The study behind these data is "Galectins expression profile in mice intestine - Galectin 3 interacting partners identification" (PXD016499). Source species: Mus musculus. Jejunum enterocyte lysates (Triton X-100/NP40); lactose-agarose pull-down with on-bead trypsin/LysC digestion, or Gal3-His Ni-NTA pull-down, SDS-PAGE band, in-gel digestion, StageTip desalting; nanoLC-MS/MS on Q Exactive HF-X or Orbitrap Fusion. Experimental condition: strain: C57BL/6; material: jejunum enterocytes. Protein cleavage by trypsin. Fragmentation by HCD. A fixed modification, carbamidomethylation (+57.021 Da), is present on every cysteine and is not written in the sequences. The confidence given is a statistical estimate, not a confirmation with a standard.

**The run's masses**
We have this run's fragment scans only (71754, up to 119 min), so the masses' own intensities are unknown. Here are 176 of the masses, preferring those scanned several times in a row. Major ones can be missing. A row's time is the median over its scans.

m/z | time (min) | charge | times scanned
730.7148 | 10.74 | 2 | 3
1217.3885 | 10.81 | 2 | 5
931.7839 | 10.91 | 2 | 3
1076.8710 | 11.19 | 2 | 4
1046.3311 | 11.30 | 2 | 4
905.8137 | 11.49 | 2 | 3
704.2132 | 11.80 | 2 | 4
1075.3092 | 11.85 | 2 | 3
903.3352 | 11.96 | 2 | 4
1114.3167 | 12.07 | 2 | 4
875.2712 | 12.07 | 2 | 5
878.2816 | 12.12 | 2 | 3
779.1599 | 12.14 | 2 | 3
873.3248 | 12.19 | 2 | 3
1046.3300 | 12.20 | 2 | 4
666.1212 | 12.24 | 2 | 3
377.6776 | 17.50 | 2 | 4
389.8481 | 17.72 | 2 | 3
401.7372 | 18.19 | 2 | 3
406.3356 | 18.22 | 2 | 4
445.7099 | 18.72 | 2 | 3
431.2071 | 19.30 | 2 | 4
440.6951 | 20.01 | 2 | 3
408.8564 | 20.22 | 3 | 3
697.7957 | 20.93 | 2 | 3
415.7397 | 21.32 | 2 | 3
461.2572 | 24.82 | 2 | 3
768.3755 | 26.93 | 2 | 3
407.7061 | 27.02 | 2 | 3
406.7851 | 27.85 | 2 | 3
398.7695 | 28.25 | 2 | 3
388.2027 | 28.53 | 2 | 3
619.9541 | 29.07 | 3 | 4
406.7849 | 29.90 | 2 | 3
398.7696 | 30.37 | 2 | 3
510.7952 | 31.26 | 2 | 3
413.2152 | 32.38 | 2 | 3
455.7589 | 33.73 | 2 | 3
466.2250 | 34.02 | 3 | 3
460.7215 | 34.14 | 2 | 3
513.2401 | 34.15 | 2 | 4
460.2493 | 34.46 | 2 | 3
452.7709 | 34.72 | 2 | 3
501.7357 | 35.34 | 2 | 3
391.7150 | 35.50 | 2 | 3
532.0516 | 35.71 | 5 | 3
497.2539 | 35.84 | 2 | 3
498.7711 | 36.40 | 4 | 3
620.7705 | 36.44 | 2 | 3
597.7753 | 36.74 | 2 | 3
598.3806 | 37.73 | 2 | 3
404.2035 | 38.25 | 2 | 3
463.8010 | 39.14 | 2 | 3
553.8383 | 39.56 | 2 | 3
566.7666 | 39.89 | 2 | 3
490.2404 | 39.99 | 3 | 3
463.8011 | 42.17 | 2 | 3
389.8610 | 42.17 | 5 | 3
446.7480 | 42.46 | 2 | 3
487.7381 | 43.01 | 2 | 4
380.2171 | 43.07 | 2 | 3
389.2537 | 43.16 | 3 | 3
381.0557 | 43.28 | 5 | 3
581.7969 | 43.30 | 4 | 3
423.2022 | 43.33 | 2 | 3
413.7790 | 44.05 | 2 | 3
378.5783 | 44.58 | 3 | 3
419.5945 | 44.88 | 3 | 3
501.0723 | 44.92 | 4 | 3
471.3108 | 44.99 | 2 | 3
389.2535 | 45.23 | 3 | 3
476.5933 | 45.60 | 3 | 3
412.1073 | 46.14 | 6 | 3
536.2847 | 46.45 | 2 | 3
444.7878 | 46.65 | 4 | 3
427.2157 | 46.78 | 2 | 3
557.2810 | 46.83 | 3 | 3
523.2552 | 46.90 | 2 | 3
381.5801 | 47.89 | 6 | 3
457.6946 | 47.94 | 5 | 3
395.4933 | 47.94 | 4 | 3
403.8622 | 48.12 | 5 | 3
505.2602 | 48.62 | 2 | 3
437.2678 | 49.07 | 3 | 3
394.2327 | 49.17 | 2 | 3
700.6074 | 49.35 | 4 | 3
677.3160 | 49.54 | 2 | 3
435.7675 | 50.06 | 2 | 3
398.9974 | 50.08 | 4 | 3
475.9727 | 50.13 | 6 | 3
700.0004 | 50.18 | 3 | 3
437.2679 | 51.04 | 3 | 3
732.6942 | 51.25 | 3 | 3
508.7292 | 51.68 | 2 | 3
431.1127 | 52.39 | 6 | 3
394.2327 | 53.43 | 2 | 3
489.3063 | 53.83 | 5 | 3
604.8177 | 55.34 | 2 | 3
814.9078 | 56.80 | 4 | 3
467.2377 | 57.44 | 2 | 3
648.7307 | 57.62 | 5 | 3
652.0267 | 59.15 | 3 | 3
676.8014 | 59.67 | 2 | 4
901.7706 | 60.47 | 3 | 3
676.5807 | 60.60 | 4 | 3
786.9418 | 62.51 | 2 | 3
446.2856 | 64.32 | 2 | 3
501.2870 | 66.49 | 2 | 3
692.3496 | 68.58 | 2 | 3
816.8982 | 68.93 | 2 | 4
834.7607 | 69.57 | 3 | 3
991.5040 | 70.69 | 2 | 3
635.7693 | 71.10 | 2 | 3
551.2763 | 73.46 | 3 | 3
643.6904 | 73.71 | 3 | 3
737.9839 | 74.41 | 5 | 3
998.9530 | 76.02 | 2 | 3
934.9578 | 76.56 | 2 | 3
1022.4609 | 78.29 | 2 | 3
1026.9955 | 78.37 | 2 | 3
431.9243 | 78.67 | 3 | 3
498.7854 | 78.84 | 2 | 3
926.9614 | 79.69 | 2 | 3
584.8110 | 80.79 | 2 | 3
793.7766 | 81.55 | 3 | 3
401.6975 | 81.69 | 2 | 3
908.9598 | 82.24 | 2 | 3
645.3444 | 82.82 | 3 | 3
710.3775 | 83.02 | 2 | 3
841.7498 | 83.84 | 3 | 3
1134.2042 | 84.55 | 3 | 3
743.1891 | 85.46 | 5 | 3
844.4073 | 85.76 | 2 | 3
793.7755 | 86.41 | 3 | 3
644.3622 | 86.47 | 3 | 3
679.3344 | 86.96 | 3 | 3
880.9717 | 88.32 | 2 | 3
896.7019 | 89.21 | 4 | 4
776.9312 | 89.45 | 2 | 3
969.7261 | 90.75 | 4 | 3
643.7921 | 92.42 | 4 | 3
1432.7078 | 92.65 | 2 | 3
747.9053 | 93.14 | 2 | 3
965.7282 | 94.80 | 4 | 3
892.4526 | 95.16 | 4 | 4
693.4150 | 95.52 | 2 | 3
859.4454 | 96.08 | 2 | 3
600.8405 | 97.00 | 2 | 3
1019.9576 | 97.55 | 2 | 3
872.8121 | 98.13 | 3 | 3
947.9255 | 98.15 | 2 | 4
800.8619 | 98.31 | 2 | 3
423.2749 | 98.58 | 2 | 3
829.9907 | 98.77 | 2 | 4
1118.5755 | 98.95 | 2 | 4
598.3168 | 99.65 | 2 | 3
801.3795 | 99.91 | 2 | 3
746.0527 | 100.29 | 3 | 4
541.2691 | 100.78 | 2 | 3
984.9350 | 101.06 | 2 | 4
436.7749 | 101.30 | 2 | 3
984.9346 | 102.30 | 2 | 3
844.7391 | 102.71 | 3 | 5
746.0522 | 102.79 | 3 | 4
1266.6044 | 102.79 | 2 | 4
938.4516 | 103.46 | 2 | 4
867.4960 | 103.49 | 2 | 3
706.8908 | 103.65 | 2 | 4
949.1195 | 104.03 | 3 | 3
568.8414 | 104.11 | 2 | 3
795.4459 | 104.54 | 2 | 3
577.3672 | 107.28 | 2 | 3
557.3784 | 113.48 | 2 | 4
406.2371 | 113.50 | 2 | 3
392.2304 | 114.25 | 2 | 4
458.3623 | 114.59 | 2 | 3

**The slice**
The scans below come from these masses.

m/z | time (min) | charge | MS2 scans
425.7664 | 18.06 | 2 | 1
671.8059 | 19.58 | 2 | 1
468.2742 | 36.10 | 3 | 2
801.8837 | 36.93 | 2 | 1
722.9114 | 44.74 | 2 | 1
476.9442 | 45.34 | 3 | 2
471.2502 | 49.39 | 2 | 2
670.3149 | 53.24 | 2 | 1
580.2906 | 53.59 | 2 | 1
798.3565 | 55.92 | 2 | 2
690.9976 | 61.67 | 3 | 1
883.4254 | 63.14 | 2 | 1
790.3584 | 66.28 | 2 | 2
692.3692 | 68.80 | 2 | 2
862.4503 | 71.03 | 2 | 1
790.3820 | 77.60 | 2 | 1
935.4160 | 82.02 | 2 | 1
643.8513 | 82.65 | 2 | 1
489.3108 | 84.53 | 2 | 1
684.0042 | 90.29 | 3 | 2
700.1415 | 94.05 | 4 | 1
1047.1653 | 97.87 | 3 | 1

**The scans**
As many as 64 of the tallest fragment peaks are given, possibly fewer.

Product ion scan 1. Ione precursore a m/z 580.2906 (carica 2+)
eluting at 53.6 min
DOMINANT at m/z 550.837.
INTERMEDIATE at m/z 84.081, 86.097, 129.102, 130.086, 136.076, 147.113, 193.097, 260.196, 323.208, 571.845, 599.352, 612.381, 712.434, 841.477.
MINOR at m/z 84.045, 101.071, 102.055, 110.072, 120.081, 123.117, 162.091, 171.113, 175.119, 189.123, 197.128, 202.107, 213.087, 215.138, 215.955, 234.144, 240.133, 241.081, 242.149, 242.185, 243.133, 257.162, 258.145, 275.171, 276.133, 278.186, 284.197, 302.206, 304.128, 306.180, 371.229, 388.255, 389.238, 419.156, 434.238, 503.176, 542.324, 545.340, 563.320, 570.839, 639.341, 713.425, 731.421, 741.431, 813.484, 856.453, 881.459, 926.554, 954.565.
Candidate peptides:
1. (+26)-YNDEPVQIR (confidence 0.50)
Fragment matches:
86.097: imm. L/I
612.381: y(5)
136.076: imm. Y
102.055: imm. E
175.119: y(1)
101.071: imm. Q
162.091: a(1)
856.453: y(7)
276.133: a(2)
419.156: b(3)
84.045: imm. E-H2O
304.128: b(2)
741.431: y(6)

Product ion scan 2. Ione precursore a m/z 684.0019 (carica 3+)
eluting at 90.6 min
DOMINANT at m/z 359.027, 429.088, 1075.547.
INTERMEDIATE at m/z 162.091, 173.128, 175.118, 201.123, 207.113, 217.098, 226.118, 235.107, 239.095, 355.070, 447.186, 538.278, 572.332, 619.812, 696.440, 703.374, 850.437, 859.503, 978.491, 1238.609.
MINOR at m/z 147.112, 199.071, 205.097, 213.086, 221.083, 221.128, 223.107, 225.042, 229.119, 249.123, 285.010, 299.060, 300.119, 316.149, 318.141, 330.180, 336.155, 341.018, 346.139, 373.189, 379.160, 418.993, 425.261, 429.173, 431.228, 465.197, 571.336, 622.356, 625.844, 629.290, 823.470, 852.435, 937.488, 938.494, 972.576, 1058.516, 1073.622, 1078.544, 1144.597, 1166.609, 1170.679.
Candidate peptides:
1. FSETFSLYPQFMFHLR (confidence 0.99)
Fragment matches:
1075.547: y(8)
850.437: y(6)
538.278: y(8)^2
1238.609: y(9)
207.113: a(2)
226.118: int(PQ)
217.098: b(2)-H2O
235.107: b(2)
703.374: y(5)
572.332: y(4)
978.491: y(7)
173.128: int(SL-CO)
447.186: b(4)-H2O
201.123: int(SL)
175.118: y(1)
619.812: y(9)^2
425.261: y(3)
221.128: int(TF-CO)
346.139: b(3)-H2O
249.123: int(TF)
1058.516: y(8)-NH3
336.155: a(3)
465.197: b(4)
373.189: int(PQF)

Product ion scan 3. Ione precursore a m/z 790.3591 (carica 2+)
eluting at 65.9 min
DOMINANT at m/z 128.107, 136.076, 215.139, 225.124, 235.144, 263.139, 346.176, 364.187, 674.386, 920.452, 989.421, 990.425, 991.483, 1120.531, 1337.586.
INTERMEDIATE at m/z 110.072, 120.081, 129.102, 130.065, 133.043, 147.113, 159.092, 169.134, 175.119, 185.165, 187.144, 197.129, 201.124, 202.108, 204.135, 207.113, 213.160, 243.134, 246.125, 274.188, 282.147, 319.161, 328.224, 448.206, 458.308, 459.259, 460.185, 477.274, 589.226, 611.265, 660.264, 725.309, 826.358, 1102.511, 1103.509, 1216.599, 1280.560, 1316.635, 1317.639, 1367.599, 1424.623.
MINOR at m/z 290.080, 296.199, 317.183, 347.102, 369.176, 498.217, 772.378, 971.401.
Candidate peptides:
1. (ac)-LSGCEAMDSEALVR (confidence 0.90)
Fragment matches:
991.483: y(9)
920.452: y(8)
215.139: a(2)
225.124: b(2)-H2O
128.107: a(1)
1337.586: y(12)
1120.531: y(10)
674.386: y(6)
1103.509: y(10)-NH3
1102.511: y(10)-H2O
175.119: y(1)
243.134: b(2)
1424.623: y(13)
458.308: y(4)
660.264: b(6)
133.043: imm. C(cam)
1280.560: y(11)
274.188: y(2)
589.226: b(5)
460.185: b(4)
282.147: b(3)-H2O
772.378: y(7)-NH3
347.102: int(GCE)

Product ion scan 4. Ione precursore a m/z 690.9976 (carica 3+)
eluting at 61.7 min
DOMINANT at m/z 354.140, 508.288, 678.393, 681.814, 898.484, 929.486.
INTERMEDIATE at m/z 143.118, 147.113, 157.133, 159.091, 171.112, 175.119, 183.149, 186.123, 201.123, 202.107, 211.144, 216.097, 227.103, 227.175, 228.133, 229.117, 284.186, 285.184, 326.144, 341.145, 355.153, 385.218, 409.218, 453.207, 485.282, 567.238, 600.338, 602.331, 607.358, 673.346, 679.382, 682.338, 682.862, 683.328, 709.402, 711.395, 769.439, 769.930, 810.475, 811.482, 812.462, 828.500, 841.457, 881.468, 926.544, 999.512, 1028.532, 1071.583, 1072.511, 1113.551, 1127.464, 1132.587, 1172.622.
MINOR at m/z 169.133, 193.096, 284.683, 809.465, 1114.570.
Candidate peptides:
1. VEPENPEYNTGYAVVAYR (confidence 0.99)
Fragment matches:
508.288: y(4)
678.393: y(6)
898.484: y(8)
607.358: y(5)
175.119: y(1)
201.123: a(2)
341.145: int(PEN)
229.117: b(2)
409.218: y(3)
841.457: y(7)
999.512: y(9)
881.468: y(8)-NH3
567.238: int(PENPE)
1113.551: y(10)
Probably co-isolated: GAGKAPLNVQFSSPLPGEAVK [z=3] - y(1) 147.113, b(5) 385.218, y(6) 600.338, b(8) 709.402, y(8) 810.475

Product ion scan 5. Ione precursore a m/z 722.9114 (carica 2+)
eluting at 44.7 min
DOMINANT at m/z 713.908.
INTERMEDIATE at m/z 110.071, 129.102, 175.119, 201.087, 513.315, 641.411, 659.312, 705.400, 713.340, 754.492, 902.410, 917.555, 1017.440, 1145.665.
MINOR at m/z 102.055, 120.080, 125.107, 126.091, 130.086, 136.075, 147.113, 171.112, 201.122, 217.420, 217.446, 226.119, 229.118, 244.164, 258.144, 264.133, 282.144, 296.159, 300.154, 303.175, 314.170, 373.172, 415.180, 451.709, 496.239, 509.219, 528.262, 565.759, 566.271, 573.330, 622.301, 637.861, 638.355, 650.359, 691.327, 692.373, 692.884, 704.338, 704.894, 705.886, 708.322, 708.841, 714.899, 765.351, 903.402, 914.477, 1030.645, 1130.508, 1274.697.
Candidate peptides:
1. (ac)-KEDLYLKPIQR (confidence 0.80)
2. K(ac)EDLYLKPIQR (confidence 0.05)
Fragment matches, assuming the first:
713.908: precursor-H2O^2
513.315: y(4)
754.492: y(6)
175.119: y(1)
641.411: y(5)
917.555: y(7)
1145.665: y(9)
136.075: imm. Y
637.861: y(10)^2
1030.645: y(8)
171.112: b(1)
415.180: b(3)
1274.697: y(10)
573.330: y(9)^2
691.327: b(5)
528.262: b(4)
201.122: int(DL-CO)
102.055: imm. E
229.118: int(DL)
282.144: b(2)-H2O
303.175: y(2)
300.154: b(2)

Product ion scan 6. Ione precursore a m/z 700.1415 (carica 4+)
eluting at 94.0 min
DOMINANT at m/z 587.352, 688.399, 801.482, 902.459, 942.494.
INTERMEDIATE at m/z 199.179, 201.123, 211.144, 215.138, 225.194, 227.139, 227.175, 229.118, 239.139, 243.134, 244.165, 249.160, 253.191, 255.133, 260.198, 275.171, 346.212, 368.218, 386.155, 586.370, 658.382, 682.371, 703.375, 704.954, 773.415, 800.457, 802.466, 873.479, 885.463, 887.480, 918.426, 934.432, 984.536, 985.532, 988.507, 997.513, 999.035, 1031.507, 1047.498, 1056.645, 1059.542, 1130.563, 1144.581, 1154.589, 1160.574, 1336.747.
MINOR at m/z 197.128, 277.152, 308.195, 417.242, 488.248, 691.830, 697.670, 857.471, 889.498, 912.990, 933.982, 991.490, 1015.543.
Candidate peptides:
1. (+26)-ILESDRKEPLFGISTGNIITGLAAGAK (confidence 0.30)
Fragment matches:
688.399: y(8)
942.494: b(17)^2
801.482: y(9)
587.352: y(7)
225.194: a(2)
201.123: y(2)-NH3
253.191: b(2)
999.035: b(18)^2
275.171: y(3)
885.463: b(16)^2
346.212: y(4)
417.242: y(5)
933.982: b(17)-NH3^2

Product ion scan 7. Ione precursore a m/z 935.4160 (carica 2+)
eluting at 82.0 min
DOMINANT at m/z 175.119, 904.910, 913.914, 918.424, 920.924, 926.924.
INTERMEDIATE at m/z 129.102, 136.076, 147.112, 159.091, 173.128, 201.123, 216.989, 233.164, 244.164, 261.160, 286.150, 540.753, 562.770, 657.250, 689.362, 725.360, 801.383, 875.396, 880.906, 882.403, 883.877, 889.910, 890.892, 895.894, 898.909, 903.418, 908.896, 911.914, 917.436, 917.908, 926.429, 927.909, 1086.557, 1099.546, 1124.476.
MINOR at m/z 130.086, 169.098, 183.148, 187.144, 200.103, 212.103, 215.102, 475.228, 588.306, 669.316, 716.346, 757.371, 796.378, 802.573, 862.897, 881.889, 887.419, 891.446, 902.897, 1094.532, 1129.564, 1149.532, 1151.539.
Candidate peptides: no confident match

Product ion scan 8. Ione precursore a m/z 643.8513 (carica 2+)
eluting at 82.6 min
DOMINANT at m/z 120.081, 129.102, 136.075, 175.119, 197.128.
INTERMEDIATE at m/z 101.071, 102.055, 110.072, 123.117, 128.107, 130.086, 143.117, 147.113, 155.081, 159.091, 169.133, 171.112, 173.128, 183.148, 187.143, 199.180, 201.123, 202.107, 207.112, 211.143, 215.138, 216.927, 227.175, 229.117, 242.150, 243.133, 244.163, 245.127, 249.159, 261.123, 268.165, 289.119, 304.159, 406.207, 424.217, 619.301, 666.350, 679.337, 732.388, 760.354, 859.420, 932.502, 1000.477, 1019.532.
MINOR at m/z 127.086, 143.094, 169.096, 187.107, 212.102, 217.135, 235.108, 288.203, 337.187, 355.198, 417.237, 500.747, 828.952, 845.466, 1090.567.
Candidate peptides:
1. (+26)-IGASSLLSDIER (confidence 0.85)
Fragment matches:
175.119: y(1)
197.128: b(2)
169.133: a(2)
732.388: y(6)
268.165: b(3)
619.301: y(5)
932.502: y(8)
304.159: y(2)
102.055: imm. E
424.217: b(5)-H2O
1019.532: y(9)
355.198: b(4)
845.466: y(7)
337.187: b(4)-H2O
1090.567: y(10)

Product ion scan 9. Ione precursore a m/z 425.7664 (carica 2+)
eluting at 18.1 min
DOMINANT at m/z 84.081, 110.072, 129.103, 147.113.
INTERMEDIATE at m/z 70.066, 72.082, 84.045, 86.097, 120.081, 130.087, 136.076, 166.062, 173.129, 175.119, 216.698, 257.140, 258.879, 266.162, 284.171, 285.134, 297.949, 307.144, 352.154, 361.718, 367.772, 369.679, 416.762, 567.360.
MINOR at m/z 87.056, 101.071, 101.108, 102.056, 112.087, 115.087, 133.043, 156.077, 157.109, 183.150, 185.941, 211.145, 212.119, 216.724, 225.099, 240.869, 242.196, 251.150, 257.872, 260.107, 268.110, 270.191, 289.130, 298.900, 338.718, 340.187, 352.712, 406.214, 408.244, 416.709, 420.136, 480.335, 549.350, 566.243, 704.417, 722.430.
Candidate peptides:
1. RIPLSHK (confidence 0.95)
Fragment matches:
110.072: imm. H
129.103: y(1)-H2O
147.113: y(1)
84.081: imm. K-NH3
130.087: y(1)-NH3
86.097: imm. L/I
416.762: precursor-H2O^2
70.066: imm. P
567.360: b(5)
284.171: y(2)
266.162: y(2)-H2O
112.087: imm. R-NH3
480.335: b(4)
352.712: b(6)^2
549.350: b(5)-H2O
101.108: imm. K
704.417: b(6)
270.191: b(2)
242.196: a(2)

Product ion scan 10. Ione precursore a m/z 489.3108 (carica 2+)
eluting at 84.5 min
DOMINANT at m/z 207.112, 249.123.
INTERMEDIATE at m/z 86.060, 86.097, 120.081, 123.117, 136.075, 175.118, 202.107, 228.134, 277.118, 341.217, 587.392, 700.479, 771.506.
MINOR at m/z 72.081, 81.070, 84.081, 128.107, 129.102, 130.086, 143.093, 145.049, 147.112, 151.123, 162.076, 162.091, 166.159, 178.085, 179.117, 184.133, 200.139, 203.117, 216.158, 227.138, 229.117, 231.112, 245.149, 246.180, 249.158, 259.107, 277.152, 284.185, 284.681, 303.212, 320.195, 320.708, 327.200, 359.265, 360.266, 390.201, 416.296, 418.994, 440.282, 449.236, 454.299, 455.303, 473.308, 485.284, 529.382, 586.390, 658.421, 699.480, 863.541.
Candidate peptides:
1. VSYVLLRK (confidence 0.90)
Fragment matches:
136.075: imm. Y
86.097: imm. L/I
147.112: y(1)
84.081: imm. K-NH3
529.382: y(4)
129.102: y(1)-H2O
416.296: y(3)
130.086: y(1)-NH3
72.081: imm. V
449.236: b(4)
303.212: y(2)

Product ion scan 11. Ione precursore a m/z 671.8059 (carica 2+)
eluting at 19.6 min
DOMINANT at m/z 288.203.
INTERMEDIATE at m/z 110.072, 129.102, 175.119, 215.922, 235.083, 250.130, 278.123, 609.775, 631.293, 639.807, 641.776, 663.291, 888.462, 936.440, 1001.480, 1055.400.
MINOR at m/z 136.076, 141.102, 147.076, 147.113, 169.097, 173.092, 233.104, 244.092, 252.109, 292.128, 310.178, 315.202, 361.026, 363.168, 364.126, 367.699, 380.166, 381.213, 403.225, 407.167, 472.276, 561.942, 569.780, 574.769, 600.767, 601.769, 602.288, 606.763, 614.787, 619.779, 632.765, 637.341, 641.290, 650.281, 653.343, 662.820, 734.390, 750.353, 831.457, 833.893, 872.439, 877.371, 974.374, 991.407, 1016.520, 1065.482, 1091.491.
Candidate peptides:
1. (+26)-NHEEEM(ox)KDLR (confidence 0.85)
Fragment matches:
288.203: y(2)
663.291: precursor-NH3^2
639.807: precursor-CH4SO^2
110.072: imm. H
278.123: b(2)
250.130: a(2)
1001.480: y(8)-CH4SO
175.119: y(1)
936.440: y(7)
1055.400: b(8)
1065.482: y(8)
601.769: y(9)^2
872.439: y(7)-CH4SO
407.167: b(3)
991.407: b(8)-CH4SO
403.225: y(3)

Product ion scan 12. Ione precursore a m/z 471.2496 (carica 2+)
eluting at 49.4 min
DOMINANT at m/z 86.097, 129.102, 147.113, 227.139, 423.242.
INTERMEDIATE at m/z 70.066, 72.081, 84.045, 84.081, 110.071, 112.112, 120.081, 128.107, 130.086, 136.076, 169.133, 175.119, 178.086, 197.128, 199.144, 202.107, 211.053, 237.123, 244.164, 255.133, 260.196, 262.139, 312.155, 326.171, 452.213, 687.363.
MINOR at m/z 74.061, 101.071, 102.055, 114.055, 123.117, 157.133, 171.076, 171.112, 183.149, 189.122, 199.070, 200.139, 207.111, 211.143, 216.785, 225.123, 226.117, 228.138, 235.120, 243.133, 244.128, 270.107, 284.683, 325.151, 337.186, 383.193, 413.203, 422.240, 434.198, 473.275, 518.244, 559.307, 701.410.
Candidate peptides:
1. (+26)-IDGASPLDK (confidence 0.90)
Fragment matches:
86.097: imm. L/I
227.139: a(2)
147.113: y(1)
129.102: y(1)-H2O
255.133: b(2)
70.066: imm. P
130.086: y(1)-NH3
112.112: a(1)
84.081: imm. K-NH3
262.139: y(2)
687.363: y(7)
326.171: int(PLD)
312.155: b(3)
452.213: b(5)-H2O
237.123: b(2)-H2O
559.307: y(5)
383.193: b(4)
183.149: int(PL-CO)
211.143: int(PL)
413.203: int(SPLD)
244.128: y(2)-H2O

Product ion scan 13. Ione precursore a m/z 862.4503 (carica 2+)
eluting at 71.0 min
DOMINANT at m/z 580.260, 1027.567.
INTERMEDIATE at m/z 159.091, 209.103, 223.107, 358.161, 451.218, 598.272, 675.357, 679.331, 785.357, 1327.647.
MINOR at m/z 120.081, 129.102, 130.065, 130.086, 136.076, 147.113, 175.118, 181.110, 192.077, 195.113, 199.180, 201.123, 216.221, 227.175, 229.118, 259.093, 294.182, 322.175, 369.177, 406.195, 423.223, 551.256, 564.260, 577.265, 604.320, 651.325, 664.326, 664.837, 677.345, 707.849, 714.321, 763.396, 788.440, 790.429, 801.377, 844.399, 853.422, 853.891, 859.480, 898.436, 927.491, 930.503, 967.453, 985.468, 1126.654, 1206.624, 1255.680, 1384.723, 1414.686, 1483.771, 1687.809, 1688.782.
Candidate peptides:
1. (ac)-TPVEEVPAAIAPFQGR (confidence 0.75)
Fragment matches:
1027.567: y(10)
580.260: b(5)-H2O
223.107: b(2)-H2O
451.218: b(4)-H2O
679.331: b(6)-H2O
598.272: b(5)
358.161: int(VEE)
675.357: y(6)
604.320: y(5)
322.175: b(3)-H2O
175.118: y(1)
1384.723: y(13)
1255.680: y(12)
229.118: int(VE)
120.081: imm. F
788.440: y(7)
859.480: y(8)
201.123: int(VE-CO)
259.093: int(EE)

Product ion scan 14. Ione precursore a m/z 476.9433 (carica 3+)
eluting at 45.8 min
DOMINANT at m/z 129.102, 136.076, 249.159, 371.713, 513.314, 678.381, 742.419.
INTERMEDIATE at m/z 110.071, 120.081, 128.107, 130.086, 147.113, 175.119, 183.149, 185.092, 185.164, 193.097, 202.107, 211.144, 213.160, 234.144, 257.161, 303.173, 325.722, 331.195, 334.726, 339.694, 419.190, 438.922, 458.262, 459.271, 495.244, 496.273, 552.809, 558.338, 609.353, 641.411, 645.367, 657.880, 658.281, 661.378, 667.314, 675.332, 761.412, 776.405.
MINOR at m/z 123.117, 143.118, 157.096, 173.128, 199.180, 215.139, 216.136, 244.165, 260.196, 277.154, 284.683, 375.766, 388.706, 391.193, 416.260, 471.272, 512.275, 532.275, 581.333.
Candidate peptides: no peptide assigned

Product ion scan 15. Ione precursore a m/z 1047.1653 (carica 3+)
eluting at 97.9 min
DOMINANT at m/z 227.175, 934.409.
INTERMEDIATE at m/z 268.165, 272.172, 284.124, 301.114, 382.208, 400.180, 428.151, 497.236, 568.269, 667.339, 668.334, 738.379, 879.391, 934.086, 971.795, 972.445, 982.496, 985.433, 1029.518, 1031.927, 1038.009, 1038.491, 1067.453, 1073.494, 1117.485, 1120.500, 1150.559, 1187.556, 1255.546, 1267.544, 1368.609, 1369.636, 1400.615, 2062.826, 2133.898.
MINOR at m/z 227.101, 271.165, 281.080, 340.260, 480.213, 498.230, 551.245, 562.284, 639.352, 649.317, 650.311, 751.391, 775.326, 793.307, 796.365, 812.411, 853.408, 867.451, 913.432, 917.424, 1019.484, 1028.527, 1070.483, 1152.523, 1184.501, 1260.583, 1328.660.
Candidate peptides:
1. ILIPGINDAVAPVTDEEHALYDHIDFDM(ox) (confidence 0.90)
Fragment matches:
227.175: b(2)
934.086: y(25)^3
497.236: int(PGIND)
1067.453: y(18)^2
1400.615: y(25)^2
1031.927: y(17)^2
382.208: int(PGIN)
268.165: int(IPG)
568.269: int(PGINDA)
2133.898: y(18)
301.114: int(NDA)
1255.546: y(10)
428.151: y(3)
1120.500: y(9)-CH4SO
400.180: int(GIND)
793.307: y(6)
1184.501: y(9)
1152.523: y(20)^2
281.080: y(2)
340.260: b(3)

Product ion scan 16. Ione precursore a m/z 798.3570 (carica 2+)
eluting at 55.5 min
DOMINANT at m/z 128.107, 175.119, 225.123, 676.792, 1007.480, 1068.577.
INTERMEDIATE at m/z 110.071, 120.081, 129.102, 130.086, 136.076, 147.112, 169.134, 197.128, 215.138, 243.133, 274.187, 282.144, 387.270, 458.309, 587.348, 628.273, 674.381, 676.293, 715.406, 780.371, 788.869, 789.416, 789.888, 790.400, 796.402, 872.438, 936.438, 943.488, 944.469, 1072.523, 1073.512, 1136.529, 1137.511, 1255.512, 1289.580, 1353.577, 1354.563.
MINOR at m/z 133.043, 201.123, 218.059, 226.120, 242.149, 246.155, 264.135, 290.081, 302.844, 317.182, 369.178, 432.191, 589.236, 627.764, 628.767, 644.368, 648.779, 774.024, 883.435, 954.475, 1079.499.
Relative to scan 3, this peptide measures about 16.00 Da heavier. Shared peaks include scan 3's b(2), b(5), y(1), y(2), y(4) and y(6). Moved by the same mass: scan 3's y(8) to 936.438, y(9) to 1007.480, y(10) to 1136.529, y(12) to 1353.577.
Candidate peptides:
1. (ac)-LSGCEAM(ox)DSEALVR (confidence 0.85)
Fragment matches:
128.107: a(1)
225.123: b(2)-H2O
175.119: y(1)
1007.480: y(9)
789.416: y(7)
936.438: y(8)
943.488: y(9)-CH4SO
1353.577: y(12)
1136.529: y(10)
215.138: a(2)
674.381: y(6)
243.133: b(2)
1289.580: y(12)-CH4SO
274.187: y(2)
458.309: y(4)
1072.523: y(10)-CH4SO
587.348: y(5)
387.270: y(3)
282.144: b(3)-H2O
133.043: imm. C(cam)
648.779: y(11)^2
589.236: b(5)

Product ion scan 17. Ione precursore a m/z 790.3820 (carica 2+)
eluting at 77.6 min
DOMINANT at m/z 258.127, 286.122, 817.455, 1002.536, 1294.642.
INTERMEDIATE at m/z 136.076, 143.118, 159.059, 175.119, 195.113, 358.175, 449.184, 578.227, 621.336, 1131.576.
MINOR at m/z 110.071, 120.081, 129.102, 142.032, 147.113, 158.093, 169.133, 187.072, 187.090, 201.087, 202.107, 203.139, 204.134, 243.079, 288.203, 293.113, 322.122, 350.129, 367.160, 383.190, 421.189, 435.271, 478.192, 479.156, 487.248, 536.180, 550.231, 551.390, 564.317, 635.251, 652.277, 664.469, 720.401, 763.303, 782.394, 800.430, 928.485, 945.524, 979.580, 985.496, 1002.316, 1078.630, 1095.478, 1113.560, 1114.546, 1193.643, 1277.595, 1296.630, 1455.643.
Candidate peptides:
1. (+26)-VCYEGQPVGEFIR (confidence 0.90)
Fragment matches:
817.455: y(7)
286.122: b(2)
258.127: a(2)
1002.536: y(9)
1294.642: y(11)
1131.576: y(10)
449.184: b(3)
578.227: b(4)
621.336: y(5)
175.119: y(1)
136.076: imm. Y
435.271: y(3)
945.524: y(8)
635.251: b(5)
120.081: imm. F
293.113: int(YE)
800.430: y(7)-NH3
1114.546: y(10)-NH3
550.231: a(4)
1113.560: y(10)-H2O
928.485: y(8)-NH3
478.192: int(YEGQ)
288.203: y(2)
187.072: int(EG)
763.303: b(6)
720.401: y(6)
383.190: int(PVGE)
564.317: y(4)
421.189: a(3)
158.093: y(1)-NH3

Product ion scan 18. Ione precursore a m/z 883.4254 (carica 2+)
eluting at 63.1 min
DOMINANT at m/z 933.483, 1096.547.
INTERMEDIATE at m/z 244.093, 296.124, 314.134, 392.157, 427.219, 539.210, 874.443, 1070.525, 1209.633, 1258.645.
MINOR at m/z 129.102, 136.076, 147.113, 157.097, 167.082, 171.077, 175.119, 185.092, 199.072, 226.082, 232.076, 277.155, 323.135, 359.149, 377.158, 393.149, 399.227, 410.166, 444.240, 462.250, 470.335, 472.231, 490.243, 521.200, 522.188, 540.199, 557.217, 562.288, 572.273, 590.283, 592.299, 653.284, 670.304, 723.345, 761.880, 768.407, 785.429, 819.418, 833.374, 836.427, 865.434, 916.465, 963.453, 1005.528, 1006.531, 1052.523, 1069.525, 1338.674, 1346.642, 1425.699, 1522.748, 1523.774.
Candidate peptides:
1. ENPSEIYPIMNTTTR (confidence 0.99)
Fragment matches:
933.483: y(8)
1096.547: y(9)
1209.633: y(10)
314.134: int(PSE)
296.124: int(PSE-H2O)
427.219: int(PSEI)
244.093: b(2)
539.210: b(5)-H2O
1338.674: y(11)
175.119: y(1)
185.092: int(PS)
590.283: int(PSEIY)
670.304: b(6)
1522.748: y(13)
723.345: y(6)
323.135: b(3)-H2O
226.082: b(2)-H2O
1425.699: y(12)
557.217: b(5)
410.166: b(4)-H2O
136.076: imm. Y
540.199: b(5)-NH3
167.082: int(PS-H2O)
592.299: y(5)
761.880: y(13)^2
653.284: b(6)-NH3
833.374: b(7)
916.465: y(8)-NH3
157.097: int(PS-CO)
836.427: y(7)
277.155: int(IY)

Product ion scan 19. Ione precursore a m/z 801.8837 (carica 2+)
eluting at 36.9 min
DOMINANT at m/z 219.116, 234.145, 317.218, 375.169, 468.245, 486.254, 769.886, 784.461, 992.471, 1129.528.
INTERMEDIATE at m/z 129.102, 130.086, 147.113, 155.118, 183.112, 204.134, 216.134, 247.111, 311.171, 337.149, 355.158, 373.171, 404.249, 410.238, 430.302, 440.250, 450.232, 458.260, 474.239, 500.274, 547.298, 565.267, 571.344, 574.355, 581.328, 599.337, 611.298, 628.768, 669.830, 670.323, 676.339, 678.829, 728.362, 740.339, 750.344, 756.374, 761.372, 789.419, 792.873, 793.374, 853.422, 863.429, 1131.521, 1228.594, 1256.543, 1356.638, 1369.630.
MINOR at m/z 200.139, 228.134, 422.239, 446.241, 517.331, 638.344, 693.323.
Candidate peptides:
1. M(ox)VQVHELGCEGISK (confidence 0.99)
Fragment matches:
769.886: precursor-CH4SO^2
234.145: y(2)
1129.528: y(10)
375.169: b(3)
219.116: a(2)
992.471: y(9)
750.344: y(7)
863.429: y(8)
1228.594: y(11)
129.102: y(1)-H2O
147.113: y(1)
311.171: b(3)-CH4SO
404.249: y(4)
247.111: b(2)
740.339: b(6)
670.323: y(12)-NH3^2
474.239: b(4)
853.422: b(7)
1256.543: b(11)
565.267: y(10)^2
216.134: y(2)-H2O
793.374: precursor-NH3^2
611.298: b(5)
676.339: b(6)-CH4SO
1369.630: b(12)
628.768: b(11)^2
792.873: precursor-H2O^2
678.829: y(12)^2
130.086: y(1)-NH3
669.830: y(12)-H2O^2
789.419: b(7)-CH4SO
410.238: b(4)-CH4SO
728.362: y(13)^2
547.298: b(5)-CH4SO
183.112: b(2)-CH4SO
228.134: int(VQ)
446.241: a(4)
200.139: int(VQ-CO)
693.323: y(6)

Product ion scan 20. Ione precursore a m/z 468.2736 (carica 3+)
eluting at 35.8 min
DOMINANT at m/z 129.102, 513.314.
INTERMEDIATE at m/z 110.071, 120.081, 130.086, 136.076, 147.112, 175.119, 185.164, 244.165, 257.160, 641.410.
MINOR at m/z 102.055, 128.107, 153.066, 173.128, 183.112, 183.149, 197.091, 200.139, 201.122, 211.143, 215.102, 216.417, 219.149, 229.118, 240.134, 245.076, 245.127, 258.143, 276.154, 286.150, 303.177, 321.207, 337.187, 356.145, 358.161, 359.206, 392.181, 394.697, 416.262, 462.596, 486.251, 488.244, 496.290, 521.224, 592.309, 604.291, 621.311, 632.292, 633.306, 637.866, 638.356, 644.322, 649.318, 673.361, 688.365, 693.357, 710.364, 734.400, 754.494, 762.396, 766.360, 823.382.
Candidate peptides:
1. KEDLYLKPIQR (confidence 0.99)
Fragment matches:
513.314: y(4)
257.160: y(4)^2
136.076: imm. Y
175.119: y(1)
641.410: y(5)
416.262: y(3)
303.177: y(2)
754.494: y(6)
462.596: precursor-NH3^3
762.396: b(6)
649.318: b(5)
102.055: imm. E
258.143: b(2)
637.866: y(10)^2
358.161: int(EDL)
496.290: y(4)-NH3
486.251: b(4)
183.149: int(PI-CO)
286.150: y(2)-NH3
632.292: b(5)-NH3
321.207: y(5)^2
356.145: b(3)-NH3
240.134: b(2)-H2O
245.076: int(ED)
392.181: int(DLY)
229.118: int(DL)
211.143: int(PI)
201.122: int(DL-CO)
521.224: int(EDLY)

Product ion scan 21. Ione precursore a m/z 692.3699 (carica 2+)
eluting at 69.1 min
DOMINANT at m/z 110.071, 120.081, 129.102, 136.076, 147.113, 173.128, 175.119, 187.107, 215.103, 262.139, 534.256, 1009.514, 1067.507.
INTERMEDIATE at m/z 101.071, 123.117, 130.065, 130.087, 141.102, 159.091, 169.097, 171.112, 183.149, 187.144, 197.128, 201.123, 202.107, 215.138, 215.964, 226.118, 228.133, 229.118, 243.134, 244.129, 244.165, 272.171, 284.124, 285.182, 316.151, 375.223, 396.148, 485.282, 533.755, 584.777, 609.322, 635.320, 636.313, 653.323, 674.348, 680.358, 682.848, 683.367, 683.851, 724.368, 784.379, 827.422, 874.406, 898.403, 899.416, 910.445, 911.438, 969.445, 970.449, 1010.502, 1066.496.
Candidate peptides:
1. SLNNKFASFIDK (confidence 0.99)
Fragment matches:
129.102: y(1)-H2O
147.113: y(1)
262.139: y(2)
120.081: imm. F
173.128: a(2)
1009.514: b(9)
130.087: y(1)-NH3
375.223: y(3)
201.123: b(2)
683.367: precursor-H2O^2
683.851: precursor-NH3^2
827.422: y(7)
680.358: y(6)
609.322: y(5)
244.129: y(2)-H2O

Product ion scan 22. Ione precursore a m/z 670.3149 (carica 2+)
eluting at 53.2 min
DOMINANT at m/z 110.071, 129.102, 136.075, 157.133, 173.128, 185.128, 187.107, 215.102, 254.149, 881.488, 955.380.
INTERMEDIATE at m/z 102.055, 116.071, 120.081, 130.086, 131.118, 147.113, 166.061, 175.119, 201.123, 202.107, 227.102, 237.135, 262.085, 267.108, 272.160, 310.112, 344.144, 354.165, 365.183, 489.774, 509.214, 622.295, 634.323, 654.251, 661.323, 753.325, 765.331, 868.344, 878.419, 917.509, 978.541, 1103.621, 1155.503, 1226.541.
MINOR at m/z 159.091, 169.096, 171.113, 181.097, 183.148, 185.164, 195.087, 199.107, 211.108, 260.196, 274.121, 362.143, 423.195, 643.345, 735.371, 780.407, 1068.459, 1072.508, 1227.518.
Candidate peptides:
1. IASISDVCESMK (confidence 0.99)
Fragment matches:
955.380: y(8)
157.133: a(2)
185.128: b(2)
129.102: y(1)-H2O
254.149: b(3)-H2O
147.113: y(1)
1155.503: y(10)
272.160: b(3)
130.086: y(1)-NH3
654.251: y(5)
753.325: y(6)
365.183: y(3)
868.344: y(7)
102.055: imm. E
1226.541: y(11)
1068.459: y(9)

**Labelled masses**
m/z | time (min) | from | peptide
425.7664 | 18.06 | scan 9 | RIPLSHK
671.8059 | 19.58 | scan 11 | (+26)-NHEEEM(ox)KDLR
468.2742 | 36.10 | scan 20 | KEDLYLKPIQR
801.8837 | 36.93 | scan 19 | M(ox)VQVHELGCEGISK
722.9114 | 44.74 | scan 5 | (ac)-KEDLYLKPIQR (site uncertain)
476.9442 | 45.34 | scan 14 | no label
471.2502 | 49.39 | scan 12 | (+26)-IDGASPLDK
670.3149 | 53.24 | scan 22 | IASISDVCESMK
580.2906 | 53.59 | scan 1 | (+26)-YNDEPVQIR (uncertain)
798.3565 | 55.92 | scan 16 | (ac)-LSGCEAM(ox)DSEALVR
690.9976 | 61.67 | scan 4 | VEPENPEYNTGYAVVAYR
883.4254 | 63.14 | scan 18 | ENPSEIYPIMNTTTR
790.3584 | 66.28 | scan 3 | (ac)-LSGCEAMDSEALVR
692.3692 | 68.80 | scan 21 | SLNNKFASFIDK
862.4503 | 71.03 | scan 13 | (ac)-TPVEEVPAAIAPFQGR (uncertain)
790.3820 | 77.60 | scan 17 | (+26)-VCYEGQPVGEFIR
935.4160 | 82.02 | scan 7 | no label
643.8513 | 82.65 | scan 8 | (+26)-IGASSLLSDIER
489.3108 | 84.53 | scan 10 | VSYVLLRK
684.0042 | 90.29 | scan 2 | FSETFSLYPQFMFHLR
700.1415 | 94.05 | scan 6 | (+26)-ILESDRKEPLFGISTGNIITGLAAGAK (only a guess)
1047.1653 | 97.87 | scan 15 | ILIPGINDAVAPVTDEEHALYDHIDFDM(ox)